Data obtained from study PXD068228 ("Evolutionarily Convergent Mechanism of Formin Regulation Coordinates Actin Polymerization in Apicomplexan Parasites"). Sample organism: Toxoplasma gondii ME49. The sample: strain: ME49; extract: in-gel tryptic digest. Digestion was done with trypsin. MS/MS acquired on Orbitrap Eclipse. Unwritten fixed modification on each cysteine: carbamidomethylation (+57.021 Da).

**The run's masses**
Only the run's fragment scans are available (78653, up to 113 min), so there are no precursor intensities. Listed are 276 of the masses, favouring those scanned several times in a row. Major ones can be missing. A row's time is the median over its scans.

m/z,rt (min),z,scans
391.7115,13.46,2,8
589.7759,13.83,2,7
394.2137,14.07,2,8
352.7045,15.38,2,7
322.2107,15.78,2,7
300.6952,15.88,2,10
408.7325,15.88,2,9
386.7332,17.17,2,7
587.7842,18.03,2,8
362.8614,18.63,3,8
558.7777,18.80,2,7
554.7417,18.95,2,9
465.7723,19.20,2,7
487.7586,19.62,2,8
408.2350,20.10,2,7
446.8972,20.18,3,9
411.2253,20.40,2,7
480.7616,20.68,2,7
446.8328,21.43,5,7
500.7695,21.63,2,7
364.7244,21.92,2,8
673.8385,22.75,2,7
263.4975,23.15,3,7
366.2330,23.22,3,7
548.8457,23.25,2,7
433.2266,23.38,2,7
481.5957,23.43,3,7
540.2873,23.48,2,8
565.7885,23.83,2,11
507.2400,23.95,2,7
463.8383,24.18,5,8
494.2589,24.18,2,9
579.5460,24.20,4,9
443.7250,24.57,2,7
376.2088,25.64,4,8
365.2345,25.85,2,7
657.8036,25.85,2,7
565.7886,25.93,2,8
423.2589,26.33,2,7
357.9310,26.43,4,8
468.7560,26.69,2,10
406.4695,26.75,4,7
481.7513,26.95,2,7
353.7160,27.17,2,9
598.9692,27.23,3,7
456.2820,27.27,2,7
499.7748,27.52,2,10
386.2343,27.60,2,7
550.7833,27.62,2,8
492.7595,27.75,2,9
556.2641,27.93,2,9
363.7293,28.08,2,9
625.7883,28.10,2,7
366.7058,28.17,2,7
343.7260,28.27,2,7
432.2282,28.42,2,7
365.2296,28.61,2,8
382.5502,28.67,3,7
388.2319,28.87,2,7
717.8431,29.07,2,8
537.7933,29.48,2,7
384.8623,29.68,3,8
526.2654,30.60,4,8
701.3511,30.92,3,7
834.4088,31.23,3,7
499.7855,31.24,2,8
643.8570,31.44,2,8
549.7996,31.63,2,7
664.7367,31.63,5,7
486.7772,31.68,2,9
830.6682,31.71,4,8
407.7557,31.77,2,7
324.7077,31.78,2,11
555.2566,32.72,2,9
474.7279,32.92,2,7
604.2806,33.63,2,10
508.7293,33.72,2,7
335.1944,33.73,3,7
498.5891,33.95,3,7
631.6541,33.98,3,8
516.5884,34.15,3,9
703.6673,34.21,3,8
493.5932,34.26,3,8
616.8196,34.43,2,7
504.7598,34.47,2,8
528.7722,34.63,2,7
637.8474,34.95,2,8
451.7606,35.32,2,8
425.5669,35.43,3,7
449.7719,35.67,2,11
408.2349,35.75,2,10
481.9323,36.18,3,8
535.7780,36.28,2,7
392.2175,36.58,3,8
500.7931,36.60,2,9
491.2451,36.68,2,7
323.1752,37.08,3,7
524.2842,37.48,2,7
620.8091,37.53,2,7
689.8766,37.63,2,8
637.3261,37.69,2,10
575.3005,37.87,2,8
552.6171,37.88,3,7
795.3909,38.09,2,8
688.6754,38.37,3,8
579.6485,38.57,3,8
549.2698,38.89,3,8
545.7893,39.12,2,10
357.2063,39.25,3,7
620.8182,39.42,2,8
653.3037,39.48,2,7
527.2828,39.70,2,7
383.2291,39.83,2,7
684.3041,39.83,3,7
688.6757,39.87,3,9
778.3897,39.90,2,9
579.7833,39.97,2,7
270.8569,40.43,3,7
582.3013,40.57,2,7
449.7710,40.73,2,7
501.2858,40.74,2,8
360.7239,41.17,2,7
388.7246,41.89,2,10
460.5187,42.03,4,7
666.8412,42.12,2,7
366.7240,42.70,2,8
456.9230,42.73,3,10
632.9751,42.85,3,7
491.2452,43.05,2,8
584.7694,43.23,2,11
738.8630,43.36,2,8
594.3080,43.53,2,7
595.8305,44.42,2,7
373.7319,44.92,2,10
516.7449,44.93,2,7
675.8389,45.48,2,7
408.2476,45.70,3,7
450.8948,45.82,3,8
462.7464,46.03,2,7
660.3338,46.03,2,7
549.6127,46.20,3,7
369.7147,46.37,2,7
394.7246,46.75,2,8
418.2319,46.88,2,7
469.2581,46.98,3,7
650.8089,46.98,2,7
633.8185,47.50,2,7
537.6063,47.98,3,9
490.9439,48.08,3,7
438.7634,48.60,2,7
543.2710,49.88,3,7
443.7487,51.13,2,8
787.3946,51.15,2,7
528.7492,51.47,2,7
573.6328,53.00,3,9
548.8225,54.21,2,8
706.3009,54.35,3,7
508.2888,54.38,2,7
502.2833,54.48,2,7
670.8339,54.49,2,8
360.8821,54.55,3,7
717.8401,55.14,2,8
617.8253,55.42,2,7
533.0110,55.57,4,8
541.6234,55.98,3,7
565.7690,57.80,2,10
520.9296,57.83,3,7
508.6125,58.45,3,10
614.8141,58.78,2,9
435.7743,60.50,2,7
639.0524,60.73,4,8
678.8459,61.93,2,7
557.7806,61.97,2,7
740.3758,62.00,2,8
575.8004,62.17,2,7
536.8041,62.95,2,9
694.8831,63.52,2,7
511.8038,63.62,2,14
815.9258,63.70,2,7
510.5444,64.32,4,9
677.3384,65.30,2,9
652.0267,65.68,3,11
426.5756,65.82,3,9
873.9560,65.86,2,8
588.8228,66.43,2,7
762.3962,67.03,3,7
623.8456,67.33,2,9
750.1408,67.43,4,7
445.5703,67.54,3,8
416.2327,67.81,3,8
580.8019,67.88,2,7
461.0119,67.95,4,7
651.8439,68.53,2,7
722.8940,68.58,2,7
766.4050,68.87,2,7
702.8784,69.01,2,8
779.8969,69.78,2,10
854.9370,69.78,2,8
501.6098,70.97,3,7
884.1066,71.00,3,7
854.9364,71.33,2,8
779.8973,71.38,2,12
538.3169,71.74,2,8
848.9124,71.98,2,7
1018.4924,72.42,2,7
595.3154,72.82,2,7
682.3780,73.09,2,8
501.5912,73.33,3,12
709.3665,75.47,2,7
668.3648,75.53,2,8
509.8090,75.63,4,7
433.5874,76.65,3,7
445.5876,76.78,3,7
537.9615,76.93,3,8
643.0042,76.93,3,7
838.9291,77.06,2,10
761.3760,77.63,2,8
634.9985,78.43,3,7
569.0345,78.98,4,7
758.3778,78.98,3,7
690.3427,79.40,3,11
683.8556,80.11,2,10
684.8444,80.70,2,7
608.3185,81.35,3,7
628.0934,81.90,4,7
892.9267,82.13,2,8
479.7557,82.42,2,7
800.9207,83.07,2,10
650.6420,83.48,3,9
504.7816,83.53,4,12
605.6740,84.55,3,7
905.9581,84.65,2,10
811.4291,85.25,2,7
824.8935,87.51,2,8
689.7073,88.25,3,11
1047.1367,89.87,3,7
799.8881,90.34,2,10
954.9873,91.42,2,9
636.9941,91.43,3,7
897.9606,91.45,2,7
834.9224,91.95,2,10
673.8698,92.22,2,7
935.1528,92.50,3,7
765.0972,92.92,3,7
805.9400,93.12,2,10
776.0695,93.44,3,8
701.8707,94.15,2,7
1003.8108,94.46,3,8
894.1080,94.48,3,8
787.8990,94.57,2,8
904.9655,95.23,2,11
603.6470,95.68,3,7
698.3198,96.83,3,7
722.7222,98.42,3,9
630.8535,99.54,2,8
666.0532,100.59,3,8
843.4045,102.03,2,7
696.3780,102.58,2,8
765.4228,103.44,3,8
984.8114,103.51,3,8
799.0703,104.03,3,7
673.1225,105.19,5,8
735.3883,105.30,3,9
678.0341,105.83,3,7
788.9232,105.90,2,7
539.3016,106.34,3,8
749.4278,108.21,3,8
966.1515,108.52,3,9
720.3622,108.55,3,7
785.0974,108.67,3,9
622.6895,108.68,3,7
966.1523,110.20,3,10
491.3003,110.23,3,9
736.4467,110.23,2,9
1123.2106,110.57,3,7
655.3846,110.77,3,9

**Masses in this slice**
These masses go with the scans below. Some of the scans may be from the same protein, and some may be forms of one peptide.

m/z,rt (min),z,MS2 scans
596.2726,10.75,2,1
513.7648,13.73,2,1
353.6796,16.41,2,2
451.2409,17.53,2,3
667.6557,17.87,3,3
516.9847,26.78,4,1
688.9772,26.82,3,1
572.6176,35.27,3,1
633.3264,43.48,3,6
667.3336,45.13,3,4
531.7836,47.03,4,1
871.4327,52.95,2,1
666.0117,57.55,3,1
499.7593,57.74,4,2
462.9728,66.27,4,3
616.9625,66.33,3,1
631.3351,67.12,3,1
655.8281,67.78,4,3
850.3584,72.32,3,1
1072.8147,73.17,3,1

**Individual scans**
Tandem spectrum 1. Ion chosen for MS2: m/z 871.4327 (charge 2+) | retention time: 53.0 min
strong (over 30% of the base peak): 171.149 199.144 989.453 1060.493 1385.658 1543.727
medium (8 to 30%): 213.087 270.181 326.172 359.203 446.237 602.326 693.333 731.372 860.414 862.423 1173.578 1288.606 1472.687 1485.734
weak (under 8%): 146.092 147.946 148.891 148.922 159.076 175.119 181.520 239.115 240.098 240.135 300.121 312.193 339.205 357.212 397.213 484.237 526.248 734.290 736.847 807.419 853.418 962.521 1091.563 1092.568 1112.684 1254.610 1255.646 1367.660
Annotated peaks:
m/z 159.076: int. AS
m/z 171.149: a2
m/z 175.119: y1
m/z 199.144: b2
m/z 213.087: int. PD
m/z 270.181: b3
m/z 300.121: int. SPD
m/z 326.172: int. PDL
m/z 339.205: b4-H2O
m/z 357.212: b4
m/z 359.203: y3
m/z 446.237: y4
m/z 526.248: int. PDLAE
m/z 602.326: y6
m/z 693.333: y13^2
m/z 731.372: y7
m/z 736.847: y14^2
m/z 860.414: y8
m/z 862.423: prec-H2O^2
m/z 989.453: y9
m/z 1060.493: y10
m/z 1173.578: y11
m/z 1288.606: y12
m/z 1385.658: y13
m/z 1472.687: y14
m/z 1543.727: y15
Proposed peptide: VVASPDLAEEEGVSPSR
Conf.: secure, 99%
Lower-ranked matches: none in contention

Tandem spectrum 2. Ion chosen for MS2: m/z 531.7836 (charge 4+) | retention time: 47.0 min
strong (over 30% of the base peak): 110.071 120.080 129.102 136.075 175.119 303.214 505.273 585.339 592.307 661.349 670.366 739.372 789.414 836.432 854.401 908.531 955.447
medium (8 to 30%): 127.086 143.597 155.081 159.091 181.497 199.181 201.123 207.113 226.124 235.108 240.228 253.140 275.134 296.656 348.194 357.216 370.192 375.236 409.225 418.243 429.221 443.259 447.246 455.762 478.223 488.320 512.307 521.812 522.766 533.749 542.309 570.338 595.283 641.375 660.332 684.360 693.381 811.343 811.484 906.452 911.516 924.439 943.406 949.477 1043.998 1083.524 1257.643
Annotated peaks:
m/z 110.071: imm(H)
m/z 120.080: imm(F)
m/z 136.075: imm(Y)
m/z 143.597: y2-NH3^2
m/z 175.119: y1
m/z 207.113: int. YA-CO
m/z 235.108: int. YA
m/z 253.140: y4^2
m/z 296.656: y5^2
m/z 303.214: y2
m/z 348.194: int. YAI
m/z 370.192: y6^2
m/z 418.243: y3
m/z 455.762: b8-H2O^2
m/z 478.223: y8^2
m/z 505.273: y4
m/z 512.307: b9-H2O^2
m/z 533.749: y9-NH3^2
m/z 585.339: b10^2
m/z 592.307: y5
m/z 693.381: b12^2
m/z 739.372: y6
m/z 854.401: y7
m/z 955.447: y8
Proposed peptide: KYAILHTTIQTDFSSDKR
Conf.: secure, 99%
Lower-ranked matches: none in contention

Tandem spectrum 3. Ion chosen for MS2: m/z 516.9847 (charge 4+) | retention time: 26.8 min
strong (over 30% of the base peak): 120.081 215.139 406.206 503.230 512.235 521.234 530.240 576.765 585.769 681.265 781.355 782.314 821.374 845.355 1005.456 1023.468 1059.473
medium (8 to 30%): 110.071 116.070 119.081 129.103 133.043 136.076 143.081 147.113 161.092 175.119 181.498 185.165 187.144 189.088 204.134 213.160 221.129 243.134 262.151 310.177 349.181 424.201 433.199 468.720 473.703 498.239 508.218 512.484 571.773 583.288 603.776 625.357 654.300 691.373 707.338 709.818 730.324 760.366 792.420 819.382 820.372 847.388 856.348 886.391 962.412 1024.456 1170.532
Annotated peaks:
m/z 110.071: imm(H)
m/z 120.081: imm(F)
m/z 133.043: imm(C(cam))
m/z 175.119: y1
m/z 187.144: int. LT-CO
m/z 215.139: int. LT
m/z 262.151: y2
m/z 349.181: y3
m/z 406.206: y4
m/z 433.199: b9^2
m/z 468.720: b10^2
m/z 512.235: b11^2
m/z 512.484: prec-H2O^4
m/z 521.234: y5
m/z 576.765: b12-H2O^2
m/z 585.769: b12^2
m/z 681.265: y6
m/z 782.314: y7
m/z 847.388: b9-H2O
m/z 1005.456: b11-H2O
m/z 1023.468: b11
m/z 1024.456: y9-H2O
m/z 1170.532: b12
Proposed peptide: HGGDRPASSASFLTCDGSSR
Conf.: secure, 99%
Lower-ranked matches: none in contention

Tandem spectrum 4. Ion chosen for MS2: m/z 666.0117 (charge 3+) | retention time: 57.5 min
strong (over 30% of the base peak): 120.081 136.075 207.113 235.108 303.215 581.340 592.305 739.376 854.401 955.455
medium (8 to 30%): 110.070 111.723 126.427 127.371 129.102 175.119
Compared with scan 2, this peptide measures about 128.09 Da lighter. Shared peaks include that scan's y1, y2, y5, y6, y7 and y8.
Annotated peaks:
m/z 110.070: imm(H)
m/z 120.081: imm(F)
m/z 136.075: imm(Y)
m/z 175.119: y1
m/z 207.113: a2
m/z 235.108: b2
m/z 303.215: y2
m/z 592.305: y5
m/z 739.376: y6
m/z 854.401: y7
m/z 955.455: y8
Proposed peptide: YAILHTTIQTDFSSDKR
Conf.: probable, 90%
Lower-ranked matches: none in contention

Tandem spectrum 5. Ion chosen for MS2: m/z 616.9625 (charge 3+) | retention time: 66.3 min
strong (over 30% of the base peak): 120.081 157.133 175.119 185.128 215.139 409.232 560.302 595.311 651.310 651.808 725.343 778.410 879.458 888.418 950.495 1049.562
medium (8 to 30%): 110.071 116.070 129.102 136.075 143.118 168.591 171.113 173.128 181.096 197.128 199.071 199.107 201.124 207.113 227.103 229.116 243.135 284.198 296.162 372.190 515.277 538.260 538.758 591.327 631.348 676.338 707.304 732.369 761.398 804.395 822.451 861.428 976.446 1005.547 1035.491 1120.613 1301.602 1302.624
Annotated peaks:
m/z 110.071: imm(H)
m/z 120.081: imm(F)
m/z 175.119: y1
m/z 215.139: a2
m/z 243.135: b2
m/z 296.162: b3-H2O
m/z 409.232: y3
m/z 538.260: y8^2
m/z 538.758: y8^2+i
m/z 595.311: y4
m/z 651.310: y10^2
m/z 651.808: y10^2+i
m/z 707.304: int. PEVDEH
m/z 732.369: y5
m/z 861.428: y6
m/z 976.446: y7
m/z 1301.602: y10
Proposed peptide: ELASFPEVDEHWPHR
Conf.: secure, 99%
Lower-ranked matches: none in contention

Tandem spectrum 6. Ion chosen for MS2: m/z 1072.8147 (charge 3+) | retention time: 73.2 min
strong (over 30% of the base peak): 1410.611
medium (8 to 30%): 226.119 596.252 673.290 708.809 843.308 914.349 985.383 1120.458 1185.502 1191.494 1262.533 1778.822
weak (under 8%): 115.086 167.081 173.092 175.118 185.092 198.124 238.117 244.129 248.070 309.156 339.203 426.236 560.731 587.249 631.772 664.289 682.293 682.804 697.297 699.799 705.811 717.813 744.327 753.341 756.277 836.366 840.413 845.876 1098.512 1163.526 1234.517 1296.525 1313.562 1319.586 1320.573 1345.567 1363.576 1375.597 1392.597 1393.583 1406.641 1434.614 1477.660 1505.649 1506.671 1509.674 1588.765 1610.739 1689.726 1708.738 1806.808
Annotated peaks:
m/z 173.092: int. AT
m/z 175.118: y1
m/z 198.124: int. PQ-CO
m/z 226.119: int. PQ
m/z 244.129: int. AAT
m/z 248.070: b2
m/z 339.203: int. PQL
m/z 426.236: int. TVPQ
m/z 560.731: b9^2
m/z 587.249: b10-H2O^2
m/z 596.252: b10^2
m/z 631.772: b11^2
m/z 673.290: b12-H2O^2
m/z 682.293: b12^2
m/z 697.297: y13-NH3^2
m/z 705.811: y13^2
m/z 708.809: b13-H2O^2
m/z 717.813: b13^2
m/z 744.327: b14-H2O^2
m/z 753.341: b14^2
m/z 756.277: y6
m/z 843.308: y7
m/z 845.876: b16-NH3^2
m/z 914.349: y8
m/z 985.383: y9
m/z 1120.458: b9
m/z 1185.502: y11
m/z 1191.494: b10
m/z 1262.533: b11
m/z 1296.525: y12-NH3
m/z 1313.562: y12
m/z 1345.567: b12-H2O
m/z 1363.576: b12
m/z 1392.597: y13-H2O
m/z 1393.583: y13-NH3
m/z 1410.611: y13
m/z 1434.614: b13
m/z 1477.660: a14
m/z 1505.649: b14
m/z 1509.674: y14
m/z 1610.739: y15
m/z 1689.726: b16-H2O
m/z 1778.822: a17
m/z 1806.808: b17
Proposed peptide: SCEESLREEAATAATTVPQLSAASSSCCSR
Conf.: secure, 99%
Lower-ranked matches: none in contention

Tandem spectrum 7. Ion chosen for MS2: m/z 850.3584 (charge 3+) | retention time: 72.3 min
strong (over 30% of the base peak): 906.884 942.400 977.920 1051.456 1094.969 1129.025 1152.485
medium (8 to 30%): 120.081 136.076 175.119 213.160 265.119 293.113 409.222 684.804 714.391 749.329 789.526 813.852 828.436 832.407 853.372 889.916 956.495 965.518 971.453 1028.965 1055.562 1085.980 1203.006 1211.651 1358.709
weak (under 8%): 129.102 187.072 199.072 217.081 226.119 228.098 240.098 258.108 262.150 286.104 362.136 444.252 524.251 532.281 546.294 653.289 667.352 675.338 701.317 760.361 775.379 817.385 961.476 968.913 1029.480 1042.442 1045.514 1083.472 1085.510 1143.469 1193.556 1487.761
Annotated peaks:
m/z 120.081: imm(F)
m/z 175.119: y1
m/z 187.072: int. AD
m/z 199.072: int. TD-H2O
m/z 217.081: int. TD
m/z 228.098: b3-H2O
m/z 258.108: int. AAD
m/z 262.150: y2
m/z 409.222: y3
m/z 524.251: y4
m/z 653.289: y5
m/z 684.804: y11^2
m/z 749.329: y12^2
m/z 813.852: y13^2
m/z 853.372: y7
m/z 906.884: y15^2
m/z 942.400: y16^2
m/z 968.913: y17-H2O^2
m/z 977.920: y17^2
m/z 1042.442: y18-H2O^2
m/z 1051.456: y18^2
m/z 1083.472: y9
m/z 1085.980: y19-H2O^2
m/z 1094.969: y19^2
m/z 1143.469: y20-H2O^2
m/z 1152.485: y20^2
m/z 1203.006: y21^2
Proposed peptide: GSTDSFAADAEERETEAEEDFSR
Conf.: secure, 99%
Lower-ranked matches: none in contention

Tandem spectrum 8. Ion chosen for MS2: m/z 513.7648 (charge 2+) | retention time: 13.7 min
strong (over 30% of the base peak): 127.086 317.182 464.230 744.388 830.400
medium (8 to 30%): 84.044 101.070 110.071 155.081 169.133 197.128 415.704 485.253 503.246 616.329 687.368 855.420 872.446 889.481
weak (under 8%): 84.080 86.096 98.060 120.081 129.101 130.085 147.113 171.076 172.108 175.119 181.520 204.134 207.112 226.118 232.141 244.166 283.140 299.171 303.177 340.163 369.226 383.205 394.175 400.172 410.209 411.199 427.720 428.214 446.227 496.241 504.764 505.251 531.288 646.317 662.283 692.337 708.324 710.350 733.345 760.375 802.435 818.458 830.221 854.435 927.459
Annotated peaks:
m/z 169.133: a2
m/z 175.119: y1
m/z 197.128: b2
m/z 415.704: y8^2
m/z 464.230: y9^2
m/z 496.241: b5
m/z 504.764: prec-H2O^2
m/z 505.251: prec-NH3^2
m/z 531.288: y5
m/z 646.317: y6
m/z 733.345: y7
m/z 830.400: y8
m/z 927.459: y9
Proposed peptide: VPPSDASTPR
Conf.: secure, 99%
Lower-ranked matches: none in contention

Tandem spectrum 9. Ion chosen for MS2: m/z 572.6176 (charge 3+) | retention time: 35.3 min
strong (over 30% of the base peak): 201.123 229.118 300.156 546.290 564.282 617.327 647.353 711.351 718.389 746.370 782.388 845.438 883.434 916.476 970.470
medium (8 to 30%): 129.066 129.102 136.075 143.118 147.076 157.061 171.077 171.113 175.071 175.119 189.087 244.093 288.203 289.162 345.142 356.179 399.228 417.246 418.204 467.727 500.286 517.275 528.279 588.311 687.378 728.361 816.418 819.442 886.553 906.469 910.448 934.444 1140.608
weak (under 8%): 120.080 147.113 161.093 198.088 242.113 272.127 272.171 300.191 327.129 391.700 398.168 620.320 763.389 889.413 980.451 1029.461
Annotated peaks:
m/z 175.119: y1
m/z 189.087: a2
m/z 289.162: y3
m/z 418.204: y4
m/z 517.275: y5
m/z 588.311: y6
m/z 687.378: y7
m/z 816.418: y8
m/z 1029.461: b9
m/z 1140.608: y11
Proposed peptide: DTCAKPQVEVAVEGGR
Conf.: probable, 90%
Lower-ranked matches: none in contention
Looks chimeric with: DLAVEAPTGSGK, 2+, precursor 572.80. Ions: y1 147.113, b2 229.118, b3 300.156, y6 546.290, y7 617.327, y8 746.370, y9 845.438, y10 916.476

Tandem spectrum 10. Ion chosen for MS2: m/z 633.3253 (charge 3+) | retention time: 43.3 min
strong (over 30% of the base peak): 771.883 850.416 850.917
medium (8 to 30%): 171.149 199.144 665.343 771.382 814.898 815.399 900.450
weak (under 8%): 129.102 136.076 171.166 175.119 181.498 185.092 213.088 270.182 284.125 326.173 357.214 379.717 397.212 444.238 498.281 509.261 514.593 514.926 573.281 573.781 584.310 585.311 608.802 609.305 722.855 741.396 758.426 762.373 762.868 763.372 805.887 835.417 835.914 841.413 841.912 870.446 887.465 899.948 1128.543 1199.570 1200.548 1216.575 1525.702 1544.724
Against scan 1, the neutral mass is about 156.10 Da heavier. Shared peaks include scan 1's b2, b3, b4 and y1. Moved by the same mass, divided by the ion's charge: that scan's y6 to 758.426 (y7 here), y7 to 887.465 (y8 here), y13^2 to 771.382 (y14^2 here), y14^2 to 814.898 (y15^2 here).
Annotated peaks:
m/z 171.149: a2
m/z 175.119: y1
m/z 185.092: int. SP
m/z 199.144: b2
m/z 213.088: int. PD
m/z 270.182: b3
m/z 326.173: int. PDL
m/z 357.214: b4
m/z 379.717: y7^2
m/z 397.212: int. PDLA
m/z 444.238: y8^2
m/z 498.281: y4-NH3
m/z 573.281: y10^2
m/z 573.781: y10^2+i
m/z 585.311: y5-NH3
m/z 608.802: y11^2
m/z 609.305: y11^2+i
m/z 665.343: y12^2
m/z 722.855: y13^2
m/z 741.396: y7-NH3
m/z 758.426: y7
m/z 762.373: y14-H2O^2
m/z 762.868: y14-NH3^2
m/z 763.372: y14-NH3^2+i
m/z 771.382: y14^2
m/z 771.883: y14^2+i
m/z 805.887: y15-H2O^2
m/z 814.898: y15^2
m/z 815.399: y15^2+i
m/z 841.413: y16-H2O^2
m/z 841.912: y16-H2O^2+i
m/z 850.416: y16^2
m/z 850.917: y16^2+i
m/z 870.446: y8-NH3
m/z 887.465: y8
m/z 899.948: y17^2
m/z 900.450: y17^2+i
m/z 1199.570: y11-NH3
Proposed peptide: VVASPDLAEEEGVSPSRR
Conf.: secure, 99%
Lower-ranked matches: none in contention

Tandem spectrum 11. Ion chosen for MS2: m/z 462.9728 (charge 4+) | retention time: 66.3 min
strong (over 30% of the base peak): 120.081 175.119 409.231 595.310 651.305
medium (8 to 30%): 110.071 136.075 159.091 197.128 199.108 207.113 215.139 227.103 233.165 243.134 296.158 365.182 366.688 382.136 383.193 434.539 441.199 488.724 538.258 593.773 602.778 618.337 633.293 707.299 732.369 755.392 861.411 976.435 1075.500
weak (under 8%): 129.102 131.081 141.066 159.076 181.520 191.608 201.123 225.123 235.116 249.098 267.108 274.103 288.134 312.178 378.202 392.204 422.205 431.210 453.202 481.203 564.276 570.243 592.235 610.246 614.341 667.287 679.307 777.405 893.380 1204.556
Same neutral mass as scan 5, in a different charge state and at about the same time. Shared peaks include scan 5's y1, y3, y4, y5, y6, y7, y8^2 and y10^2.
Annotated peaks:
m/z 110.071: imm(H)
m/z 120.081: imm(F)
m/z 131.081: int. AS-CO
m/z 141.066: int. AS-H2O
m/z 159.076: int. AS
m/z 159.091: imm(W)
m/z 175.119: y1
m/z 199.108: y4^3
m/z 215.139: a2
m/z 225.123: b2-H2O
m/z 227.103: int. PE
m/z 243.134: b2
m/z 249.098: int. EH-H2O
m/z 267.108: int. EH
m/z 296.158: b3-H2O
m/z 312.178: y2
m/z 366.688: y5^2
m/z 382.136: int. DEH
m/z 383.193: b4-H2O
m/z 392.204: y3-NH3
m/z 409.231: y3
m/z 422.205: y6-H2O^2
m/z 431.210: y6^2
m/z 434.539: y10^3
m/z 441.199: int. PEVD
m/z 481.203: int. VDEH
m/z 488.724: y7^2
m/z 538.258: y8^2
m/z 570.243: int. PEVDE
m/z 593.773: y9-H2O^2
m/z 595.310: y4
m/z 602.778: y9^2
m/z 651.305: y10^2
m/z 707.299: int. PEVDEH
m/z 732.369: y5
m/z 861.411: y6
m/z 976.435: y7
m/z 1075.500: y8
m/z 1204.556: y9
Proposed peptide: ELASFPEVDEHWPHR
Conf.: secure, 99%
Lower-ranked matches: none in contention

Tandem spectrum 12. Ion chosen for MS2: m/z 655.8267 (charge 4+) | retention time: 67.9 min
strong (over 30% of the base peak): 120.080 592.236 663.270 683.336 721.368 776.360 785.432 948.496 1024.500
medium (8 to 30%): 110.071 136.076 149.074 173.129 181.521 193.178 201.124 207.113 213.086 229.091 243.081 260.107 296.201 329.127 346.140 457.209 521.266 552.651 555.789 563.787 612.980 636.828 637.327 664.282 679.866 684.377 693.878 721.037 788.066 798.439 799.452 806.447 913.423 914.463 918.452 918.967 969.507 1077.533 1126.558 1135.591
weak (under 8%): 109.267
Annotated peaks:
m/z 110.071: imm(H)
m/z 173.129: int. SL-CO
m/z 201.124: int. SL
m/z 213.086: int. PD
m/z 243.081: b2-NH3
m/z 260.107: b2
m/z 329.127: b3-H2O
m/z 457.209: y7^2
m/z 592.236: y4
m/z 663.270: y5
m/z 683.336: y20^3
m/z 721.037: y21^3
m/z 721.368: y21^3+i
m/z 776.360: y6
m/z 913.423: y7
m/z 914.463: b19-NH3^2
m/z 918.452: y18^2
m/z 1024.500: y20^2
Proposed peptide: MQSLLPDATGGRPVAAAAHLAPCCR
Conf.: probable, 90%
Lower-ranked matches: none in contention

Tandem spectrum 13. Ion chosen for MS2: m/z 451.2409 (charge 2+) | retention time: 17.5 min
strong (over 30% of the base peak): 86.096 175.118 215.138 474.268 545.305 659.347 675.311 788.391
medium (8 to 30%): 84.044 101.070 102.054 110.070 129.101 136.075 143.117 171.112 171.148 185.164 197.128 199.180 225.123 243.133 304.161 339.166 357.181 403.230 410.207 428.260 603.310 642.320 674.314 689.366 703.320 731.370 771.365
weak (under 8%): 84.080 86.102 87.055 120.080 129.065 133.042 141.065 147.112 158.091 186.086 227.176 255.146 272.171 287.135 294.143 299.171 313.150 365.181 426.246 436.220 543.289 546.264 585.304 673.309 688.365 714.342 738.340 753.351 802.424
Annotated peaks:
m/z 84.044: imm(E-H2O)
m/z 86.096: imm(L/I)
m/z 101.070: imm(Q)
m/z 102.054: imm(E)
m/z 143.117: a2
m/z 158.091: y1-NH3
m/z 171.112: b2
m/z 175.118: y1
m/z 186.086: int. GQ
m/z 215.138: int. LE-CO
m/z 225.123: int. LE-H2O
m/z 243.133: int. LE
m/z 287.135: y2-NH3
m/z 299.171: b3
m/z 304.161: y2
m/z 357.181: y6-H2O^2
m/z 410.207: b4-H2O
m/z 474.268: y4
m/z 585.304: y5-H2O
m/z 603.310: y5
m/z 714.342: y6-NH3
m/z 731.370: y6
m/z 771.365: y7-NH3
m/z 788.391: y7
Proposed peptide: LGQEGLER
Conf.: secure, 99%
Lower-ranked matches: none in contention

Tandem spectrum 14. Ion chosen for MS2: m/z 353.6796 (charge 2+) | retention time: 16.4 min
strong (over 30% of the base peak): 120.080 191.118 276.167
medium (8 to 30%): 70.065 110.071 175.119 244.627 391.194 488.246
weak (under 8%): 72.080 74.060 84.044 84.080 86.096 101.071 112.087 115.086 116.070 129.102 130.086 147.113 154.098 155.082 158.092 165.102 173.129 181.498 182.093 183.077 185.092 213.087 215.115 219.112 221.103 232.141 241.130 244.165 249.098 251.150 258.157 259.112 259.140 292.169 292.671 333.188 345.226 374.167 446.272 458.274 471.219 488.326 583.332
Annotated peaks: none
Proposed peptide: unidentified

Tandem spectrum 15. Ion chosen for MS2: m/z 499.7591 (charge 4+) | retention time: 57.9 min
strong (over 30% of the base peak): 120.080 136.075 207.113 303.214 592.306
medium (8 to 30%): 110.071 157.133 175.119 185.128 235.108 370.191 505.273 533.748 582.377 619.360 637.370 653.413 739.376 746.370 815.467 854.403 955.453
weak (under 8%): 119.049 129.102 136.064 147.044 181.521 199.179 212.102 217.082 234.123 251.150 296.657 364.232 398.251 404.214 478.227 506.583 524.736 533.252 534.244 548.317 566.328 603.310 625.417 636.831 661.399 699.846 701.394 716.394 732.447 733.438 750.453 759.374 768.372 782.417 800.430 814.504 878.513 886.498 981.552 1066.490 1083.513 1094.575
The same neutral mass as scan 4, in a different charge state and at about the same time. Shared peaks include that scan's b2, y1, y2, y5, y6, y7 and y8.
Annotated peaks:
m/z 110.071: imm(H)
m/z 120.080: imm(F)
m/z 136.075: imm(Y)
m/z 157.133: int. AI-CO
m/z 175.119: y1
m/z 185.128: int. AI
m/z 207.113: a2
m/z 217.082: int. TD
m/z 235.108: b2
m/z 251.150: int. LH
m/z 296.657: y5^2
m/z 303.214: y2
m/z 364.232: int. ILH
m/z 370.191: y6^2
m/z 478.227: y8^2
m/z 505.273: y4
m/z 533.252: y9-H2O^2
m/z 533.748: y9-NH3^2
m/z 592.306: y5
m/z 699.846: y12^2
m/z 739.376: y6
m/z 746.370: b13^2
m/z 759.374: y13-H2O^2
m/z 768.372: y13^2
m/z 782.417: b7-H2O
m/z 800.430: b7
m/z 854.403: y7
m/z 955.453: y8
m/z 1066.490: y9-NH3
m/z 1083.513: y9
Proposed peptide: YAILHTTIQTDFSSDKR
Conf.: secure, 99%
Lower-ranked matches: none in contention

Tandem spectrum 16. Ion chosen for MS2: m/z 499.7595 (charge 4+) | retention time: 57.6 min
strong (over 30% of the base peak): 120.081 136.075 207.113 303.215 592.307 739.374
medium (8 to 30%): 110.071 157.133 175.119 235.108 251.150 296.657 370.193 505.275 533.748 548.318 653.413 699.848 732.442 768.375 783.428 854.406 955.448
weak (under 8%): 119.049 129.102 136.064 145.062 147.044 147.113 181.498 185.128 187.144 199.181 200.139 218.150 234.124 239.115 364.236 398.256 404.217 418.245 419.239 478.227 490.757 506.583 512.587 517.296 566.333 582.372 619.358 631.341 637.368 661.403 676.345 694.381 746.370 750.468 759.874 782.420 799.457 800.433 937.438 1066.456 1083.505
Same precursor as scan 15 and at about the same time. Recurring here: that scan's y6, y6^2, y7, y8, y8^2, y9, y12^2 and y13^2.
Annotated peaks:
m/z 110.071: imm(H)
m/z 120.081: imm(F)
m/z 136.075: imm(Y)
m/z 157.133: int. AI-CO
m/z 175.119: y1
m/z 185.128: int. AI
m/z 207.113: a2
m/z 235.108: b2
m/z 239.115: int. HT
m/z 251.150: int. LH
m/z 296.657: y5^2
m/z 303.215: y2
m/z 364.236: int. ILH
m/z 370.193: y6^2
m/z 418.245: y3
m/z 478.227: y8^2
m/z 505.275: y4
m/z 512.587: y13^3
m/z 533.748: y9-NH3^2
m/z 592.307: y5
m/z 699.848: y12^2
m/z 739.374: y6
m/z 746.370: b13^2
m/z 759.874: y13-NH3^2
m/z 768.375: y13^2
m/z 782.420: b7-H2O
m/z 800.433: b7
m/z 854.406: y7
m/z 937.438: y8-H2O
m/z 955.448: y8
m/z 1083.505: y9
Proposed peptide: YAILHTTIQTDFSSDKR
Conf.: secure, 99%
Lower-ranked matches: none in contention

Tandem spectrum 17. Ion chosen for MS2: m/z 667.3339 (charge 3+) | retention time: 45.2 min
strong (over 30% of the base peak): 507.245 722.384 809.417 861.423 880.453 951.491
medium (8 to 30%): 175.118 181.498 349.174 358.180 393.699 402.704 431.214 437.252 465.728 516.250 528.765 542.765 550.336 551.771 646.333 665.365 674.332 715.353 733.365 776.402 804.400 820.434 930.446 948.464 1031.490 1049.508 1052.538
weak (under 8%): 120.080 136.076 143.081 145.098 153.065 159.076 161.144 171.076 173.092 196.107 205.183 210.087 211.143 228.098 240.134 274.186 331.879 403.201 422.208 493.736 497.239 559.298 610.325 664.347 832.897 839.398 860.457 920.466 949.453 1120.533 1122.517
Annotated peaks:
m/z 120.080: imm(F)
m/z 136.076: imm(Y)
m/z 143.081: int. AA
m/z 145.098: int. TA-CO
m/z 159.076: int. SA
m/z 173.092: int. TA
m/z 175.118: y1
m/z 274.186: y2
m/z 358.180: b7-H2O^2
m/z 393.699: b8-H2O^2
m/z 402.704: b8^2
m/z 403.201: int. PFSA
m/z 422.208: b9-H2O^2
m/z 431.214: b9^2
m/z 437.252: y3
m/z 465.728: b10-H2O^2
m/z 516.250: b11-H2O^2
m/z 550.336: y4
m/z 551.771: b12-H2O^2
m/z 559.298: b5
m/z 646.333: b6
m/z 665.365: y5
m/z 715.353: b7-H2O
m/z 722.384: y6
m/z 733.365: b7
m/z 776.402: a8
m/z 804.400: b8
m/z 809.417: y7
m/z 861.423: b9
m/z 880.453: y8
m/z 930.446: b10-H2O
m/z 951.491: y9
m/z 1031.490: b11-H2O
m/z 1049.508: b11
m/z 1052.538: y10
m/z 1120.533: b12
Proposed peptide: RPFSASSAGSTAASGDIYVR
Conf.: secure, 99%
Lower-ranked matches: none in contention

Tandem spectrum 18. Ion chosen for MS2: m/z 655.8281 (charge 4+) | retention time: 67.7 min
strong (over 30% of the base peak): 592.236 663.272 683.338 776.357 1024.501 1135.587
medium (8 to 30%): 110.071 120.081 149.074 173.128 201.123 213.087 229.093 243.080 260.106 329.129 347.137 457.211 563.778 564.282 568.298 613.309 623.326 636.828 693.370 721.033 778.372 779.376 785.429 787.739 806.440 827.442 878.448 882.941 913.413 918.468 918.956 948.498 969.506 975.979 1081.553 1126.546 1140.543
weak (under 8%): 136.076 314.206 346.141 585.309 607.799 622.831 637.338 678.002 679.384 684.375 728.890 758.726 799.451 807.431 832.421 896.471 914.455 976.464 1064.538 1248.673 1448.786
The same precursor as scan 12 and at about the same time. Shared peaks include scan 12's y5, y6, y7, y7^2, y18^2, y20^2, y20^3 and y21^3.
Annotated peaks:
m/z 110.071: imm(H)
m/z 173.128: int. SL-CO
m/z 201.123: int. SL
m/z 213.087: int. PD
m/z 243.080: b2-NH3
m/z 260.106: b2
m/z 314.206: int. SLL
m/z 329.129: b3-H2O
m/z 347.137: b3
m/z 457.211: y7^2
m/z 592.236: y4
m/z 663.272: y5
m/z 683.338: y20^3
m/z 721.033: y21^3
m/z 758.726: y22^3
m/z 776.357: y6
m/z 787.739: y23^3
m/z 832.421: y16^2
m/z 882.941: y17^2
m/z 913.413: y7
m/z 914.455: b19-NH3^2
m/z 918.468: y18^2
m/z 975.979: y19^2
m/z 1024.501: y20^2
Proposed peptide: MQSLLPDATGGRPVAAAAHLAPCCR
Conf.: secure, 99%
Lower-ranked matches: none in contention

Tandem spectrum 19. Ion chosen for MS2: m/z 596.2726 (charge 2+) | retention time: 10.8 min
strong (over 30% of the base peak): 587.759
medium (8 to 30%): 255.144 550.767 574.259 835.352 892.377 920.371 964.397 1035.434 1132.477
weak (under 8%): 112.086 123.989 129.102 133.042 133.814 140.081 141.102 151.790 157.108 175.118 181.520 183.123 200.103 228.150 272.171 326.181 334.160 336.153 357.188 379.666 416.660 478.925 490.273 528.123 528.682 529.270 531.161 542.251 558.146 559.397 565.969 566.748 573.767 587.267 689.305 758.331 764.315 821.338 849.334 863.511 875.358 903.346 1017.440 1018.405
Annotated peaks:
m/z 112.086: imm(R-NH3)
m/z 133.042: imm(C(cam))
m/z 157.108: y1-H2O
m/z 175.118: y1
m/z 228.150: b2
m/z 255.144: y2-NH3
m/z 272.171: y2
m/z 326.181: y3-NH3
m/z 336.153: b6-H2O^2
m/z 357.188: b3
m/z 416.660: b7-NH3^2
m/z 529.270: b5
m/z 587.267: prec-H2O^2
m/z 587.759: prec-NH3^2
m/z 689.305: b6
m/z 764.315: y6
m/z 821.338: a7
m/z 835.352: y7
m/z 849.334: b7
m/z 892.377: a8
m/z 903.346: b8-NH3
m/z 920.371: b8
m/z 964.397: y8
m/z 1018.405: y9-NH3
m/z 1035.434: y9
Proposed peptide: RAEATCCAPR
Conf.: secure, 99%
Lower-ranked matches: none in contention

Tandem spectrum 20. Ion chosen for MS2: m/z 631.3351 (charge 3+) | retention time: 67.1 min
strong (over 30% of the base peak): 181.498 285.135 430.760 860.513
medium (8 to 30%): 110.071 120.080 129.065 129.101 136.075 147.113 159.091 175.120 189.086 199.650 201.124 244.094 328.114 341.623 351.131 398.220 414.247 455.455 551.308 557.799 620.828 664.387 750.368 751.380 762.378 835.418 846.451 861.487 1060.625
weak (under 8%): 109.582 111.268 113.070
Annotated peaks:
m/z 110.071: imm(H)
m/z 175.120: y1
m/z 189.086: a2
m/z 201.124: int. SL
m/z 328.114: b3-H2O
m/z 414.247: y4
m/z 430.760: y8^2
m/z 551.308: y5
m/z 664.387: y6
m/z 860.513: y8
m/z 1060.625: y10
Proposed peptide: ESEQASSLSLPVLHAAPR
Conf.: probable, 90%
Lower-ranked matches: none in contention

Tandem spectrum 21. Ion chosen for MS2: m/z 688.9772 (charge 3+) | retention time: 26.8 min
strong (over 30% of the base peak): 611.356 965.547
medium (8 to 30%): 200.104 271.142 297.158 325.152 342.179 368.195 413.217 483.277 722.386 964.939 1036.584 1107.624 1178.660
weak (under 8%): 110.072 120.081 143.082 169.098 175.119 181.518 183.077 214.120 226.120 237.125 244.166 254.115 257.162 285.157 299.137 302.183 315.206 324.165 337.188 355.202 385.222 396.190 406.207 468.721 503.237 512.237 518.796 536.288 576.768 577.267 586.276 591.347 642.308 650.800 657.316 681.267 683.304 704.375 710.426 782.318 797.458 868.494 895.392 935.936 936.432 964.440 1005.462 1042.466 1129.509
Same neutral mass as scan 3, at another charge and at about the same time. Recurring here: scan 3's b10^2, b11^2, y1, y4, y6 and y7.
Annotated peaks:
m/z 110.072: imm(H)
m/z 120.081: imm(F)
m/z 175.119: y1
m/z 406.207: y4
m/z 468.721: b10^2
m/z 503.237: b11-H2O^2
m/z 512.237: b11^2
m/z 576.768: b12-H2O^2
m/z 577.267: b12-NH3^2
m/z 642.308: b13^2
m/z 681.267: y6
m/z 683.304: prec-NH3^3
m/z 782.318: y7
m/z 895.392: y8
m/z 935.936: y18^2
m/z 936.432: b10
m/z 964.440: y19^2
m/z 964.939: y19^2+i
m/z 1005.462: b11-H2O
m/z 1042.466: y9
m/z 1129.509: y10
Proposed peptide: HGGDRPASSASFLTCDGSSR
Conf.: probable, 90%
Lower-ranked matches: none in contention

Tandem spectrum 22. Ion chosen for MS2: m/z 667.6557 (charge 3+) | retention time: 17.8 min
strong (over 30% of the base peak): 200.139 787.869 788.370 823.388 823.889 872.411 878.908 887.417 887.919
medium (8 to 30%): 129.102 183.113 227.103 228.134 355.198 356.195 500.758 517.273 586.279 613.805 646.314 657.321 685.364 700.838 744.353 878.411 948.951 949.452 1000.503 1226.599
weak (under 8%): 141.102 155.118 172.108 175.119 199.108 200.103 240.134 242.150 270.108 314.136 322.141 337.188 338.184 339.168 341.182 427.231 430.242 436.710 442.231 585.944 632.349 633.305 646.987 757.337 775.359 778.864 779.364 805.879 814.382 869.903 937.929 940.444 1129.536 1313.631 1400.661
Annotated peaks:
m/z 172.108: int. QA-CO
m/z 175.119: y1
m/z 199.108: int. PE-CO
m/z 200.103: int. QA
m/z 200.139: a2
m/z 227.103: int. PE
m/z 228.134: b2
m/z 242.150: int. LQ
m/z 314.136: int. SPE
m/z 337.188: int. PEK-H2O
m/z 338.184: b3-H2O
m/z 339.168: b3-NH3
m/z 355.198: int. PEK
m/z 356.195: b3
m/z 427.231: b4
m/z 430.242: y4
m/z 436.710: y8^2
m/z 442.231: int. SPEK
m/z 500.758: y9^2
m/z 517.273: y5
m/z 613.805: b12^2
m/z 646.314: y6
m/z 657.321: y12^2
m/z 700.838: y13^2
m/z 744.353: y14^2
m/z 775.359: b8
m/z 778.864: y15-H2O^2
m/z 779.364: y15-H2O^2+i
m/z 787.869: y15^2
m/z 788.370: y15^2+i
m/z 814.382: y16-H2O^2
m/z 823.388: y16^2
m/z 823.889: y16^2+i
m/z 872.411: b9
m/z 878.411: y17-H2O^2
m/z 878.908: y17-NH3^2
m/z 887.417: y17^2
m/z 887.919: y17^2+i
m/z 1000.503: y9
m/z 1226.599: b12
m/z 1313.631: y12
m/z 1400.661: y13
Proposed peptide: NLQASSSSPEKPEESPASR
Conf.: secure, 99%
Lower-ranked matches: none in contention

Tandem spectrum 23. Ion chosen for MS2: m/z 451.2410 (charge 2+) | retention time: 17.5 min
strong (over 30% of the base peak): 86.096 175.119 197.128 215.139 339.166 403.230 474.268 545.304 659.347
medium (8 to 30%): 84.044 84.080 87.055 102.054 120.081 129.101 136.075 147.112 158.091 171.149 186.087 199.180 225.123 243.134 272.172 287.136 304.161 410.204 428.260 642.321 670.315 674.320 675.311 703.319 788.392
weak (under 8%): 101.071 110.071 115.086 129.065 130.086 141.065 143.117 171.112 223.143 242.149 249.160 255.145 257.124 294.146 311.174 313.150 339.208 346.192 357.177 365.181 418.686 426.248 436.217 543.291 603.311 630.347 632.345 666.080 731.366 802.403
The same precursor as scan 13 and at about the same time. Shared peaks include that scan's b2, y1, y2, y4, y5, y6 and y7.
Annotated peaks:
m/z 84.044: imm(E-H2O)
m/z 86.096: imm(L/I)
m/z 101.071: imm(Q)
m/z 102.054: imm(E)
m/z 143.117: a2
m/z 158.091: y1-NH3
m/z 171.112: b2
m/z 175.119: y1
m/z 287.136: y2-NH3
m/z 304.161: y2
m/z 357.177: y6-H2O^2
m/z 410.204: b4-H2O
m/z 474.268: y4
m/z 603.311: y5
m/z 731.366: y6
m/z 788.392: y7
Proposed peptide: LGQEGLER
Conf.: uncertain, 60%
Lower-ranked matches: LQDQIER, outside chance, 35%

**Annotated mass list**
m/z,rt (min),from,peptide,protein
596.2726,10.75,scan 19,RAEATCCAPR,Slc30a2 protein (S8EW32)
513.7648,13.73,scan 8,VPPSDASTPR,Slc30a2 protein (S8EW32)
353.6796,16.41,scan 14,not assigned,-
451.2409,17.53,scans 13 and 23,LGQEGLER,Slc30a2 protein (S8EW32)
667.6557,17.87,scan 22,NLQASSSSPEKPEESPASR,Slc30a2 protein (S8EW32)
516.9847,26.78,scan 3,HGGDRPASSASFLTCDGSSR,Slc30a2 protein (S8EW32)
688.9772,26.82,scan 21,HGGDRPASSASFLTCDGSSR,Slc30a2 protein (S8EW32)
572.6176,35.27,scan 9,DTCAKPQVEVAVEGGR,Transmembrane protein (S8G2U6)
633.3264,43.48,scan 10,VVASPDLAEEEGVSPSRR,Slc30a2 protein (S8EW32)
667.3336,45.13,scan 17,RPFSASSAGSTAASGDIYVR,Slc30a2 protein (S8EW32)
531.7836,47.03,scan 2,KYAILHTTIQTDFSSDKR,Slc30a2 protein (S8EW32)
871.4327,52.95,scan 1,VVASPDLAEEEGVSPSR,Slc30a2 protein (S8EW32)
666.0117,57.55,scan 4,YAILHTTIQTDFSSDKR,Slc30a2 protein (S8EW32)
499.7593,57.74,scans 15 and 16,YAILHTTIQTDFSSDKR,Slc30a2 protein (S8EW32)
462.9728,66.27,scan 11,ELASFPEVDEHWPHR,Slc30a2 protein (S8EW32)
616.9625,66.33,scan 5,ELASFPEVDEHWPHR,Slc30a2 protein (S8EW32)
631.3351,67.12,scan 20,ESEQASSLSLPVLHAAPR,Transmembrane protein (S8G2U6)
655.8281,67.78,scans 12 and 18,MQSLLPDATGGRPVAAAAHLAPCCR,Slc30a2 protein (S8EW32)
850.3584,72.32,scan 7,GSTDSFAADAEERETEAEEDFSR,Transmembrane protein (S8G2U6)
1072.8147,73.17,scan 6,SCEESLREEAATAATTVPQLSAASSSCCSR,Slc30a2 protein (S8EW32)

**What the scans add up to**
- Scans 1, 2, 3, 4, 5, 6, 8, 10, 11, 12, 13, 15, 16, 17, 18, 19, 21 and 22: 13 peptides of Slc30a2 protein (TGME49_251630, S8EW32). These scans cover residues 232-261, 274-291, 307-316, 319-338, 342-376, 379-401, 620-638, 722-741 and 884-901 of its 920 residues. Scan 23 may belong here too.
- Scans 7, 9 and 20: 3 peptides of Transmembrane protein (TGME49_313540, S8G2U6). These scans cover residues 553-568, 597-614 and 1041-1063 of its 1274 residues.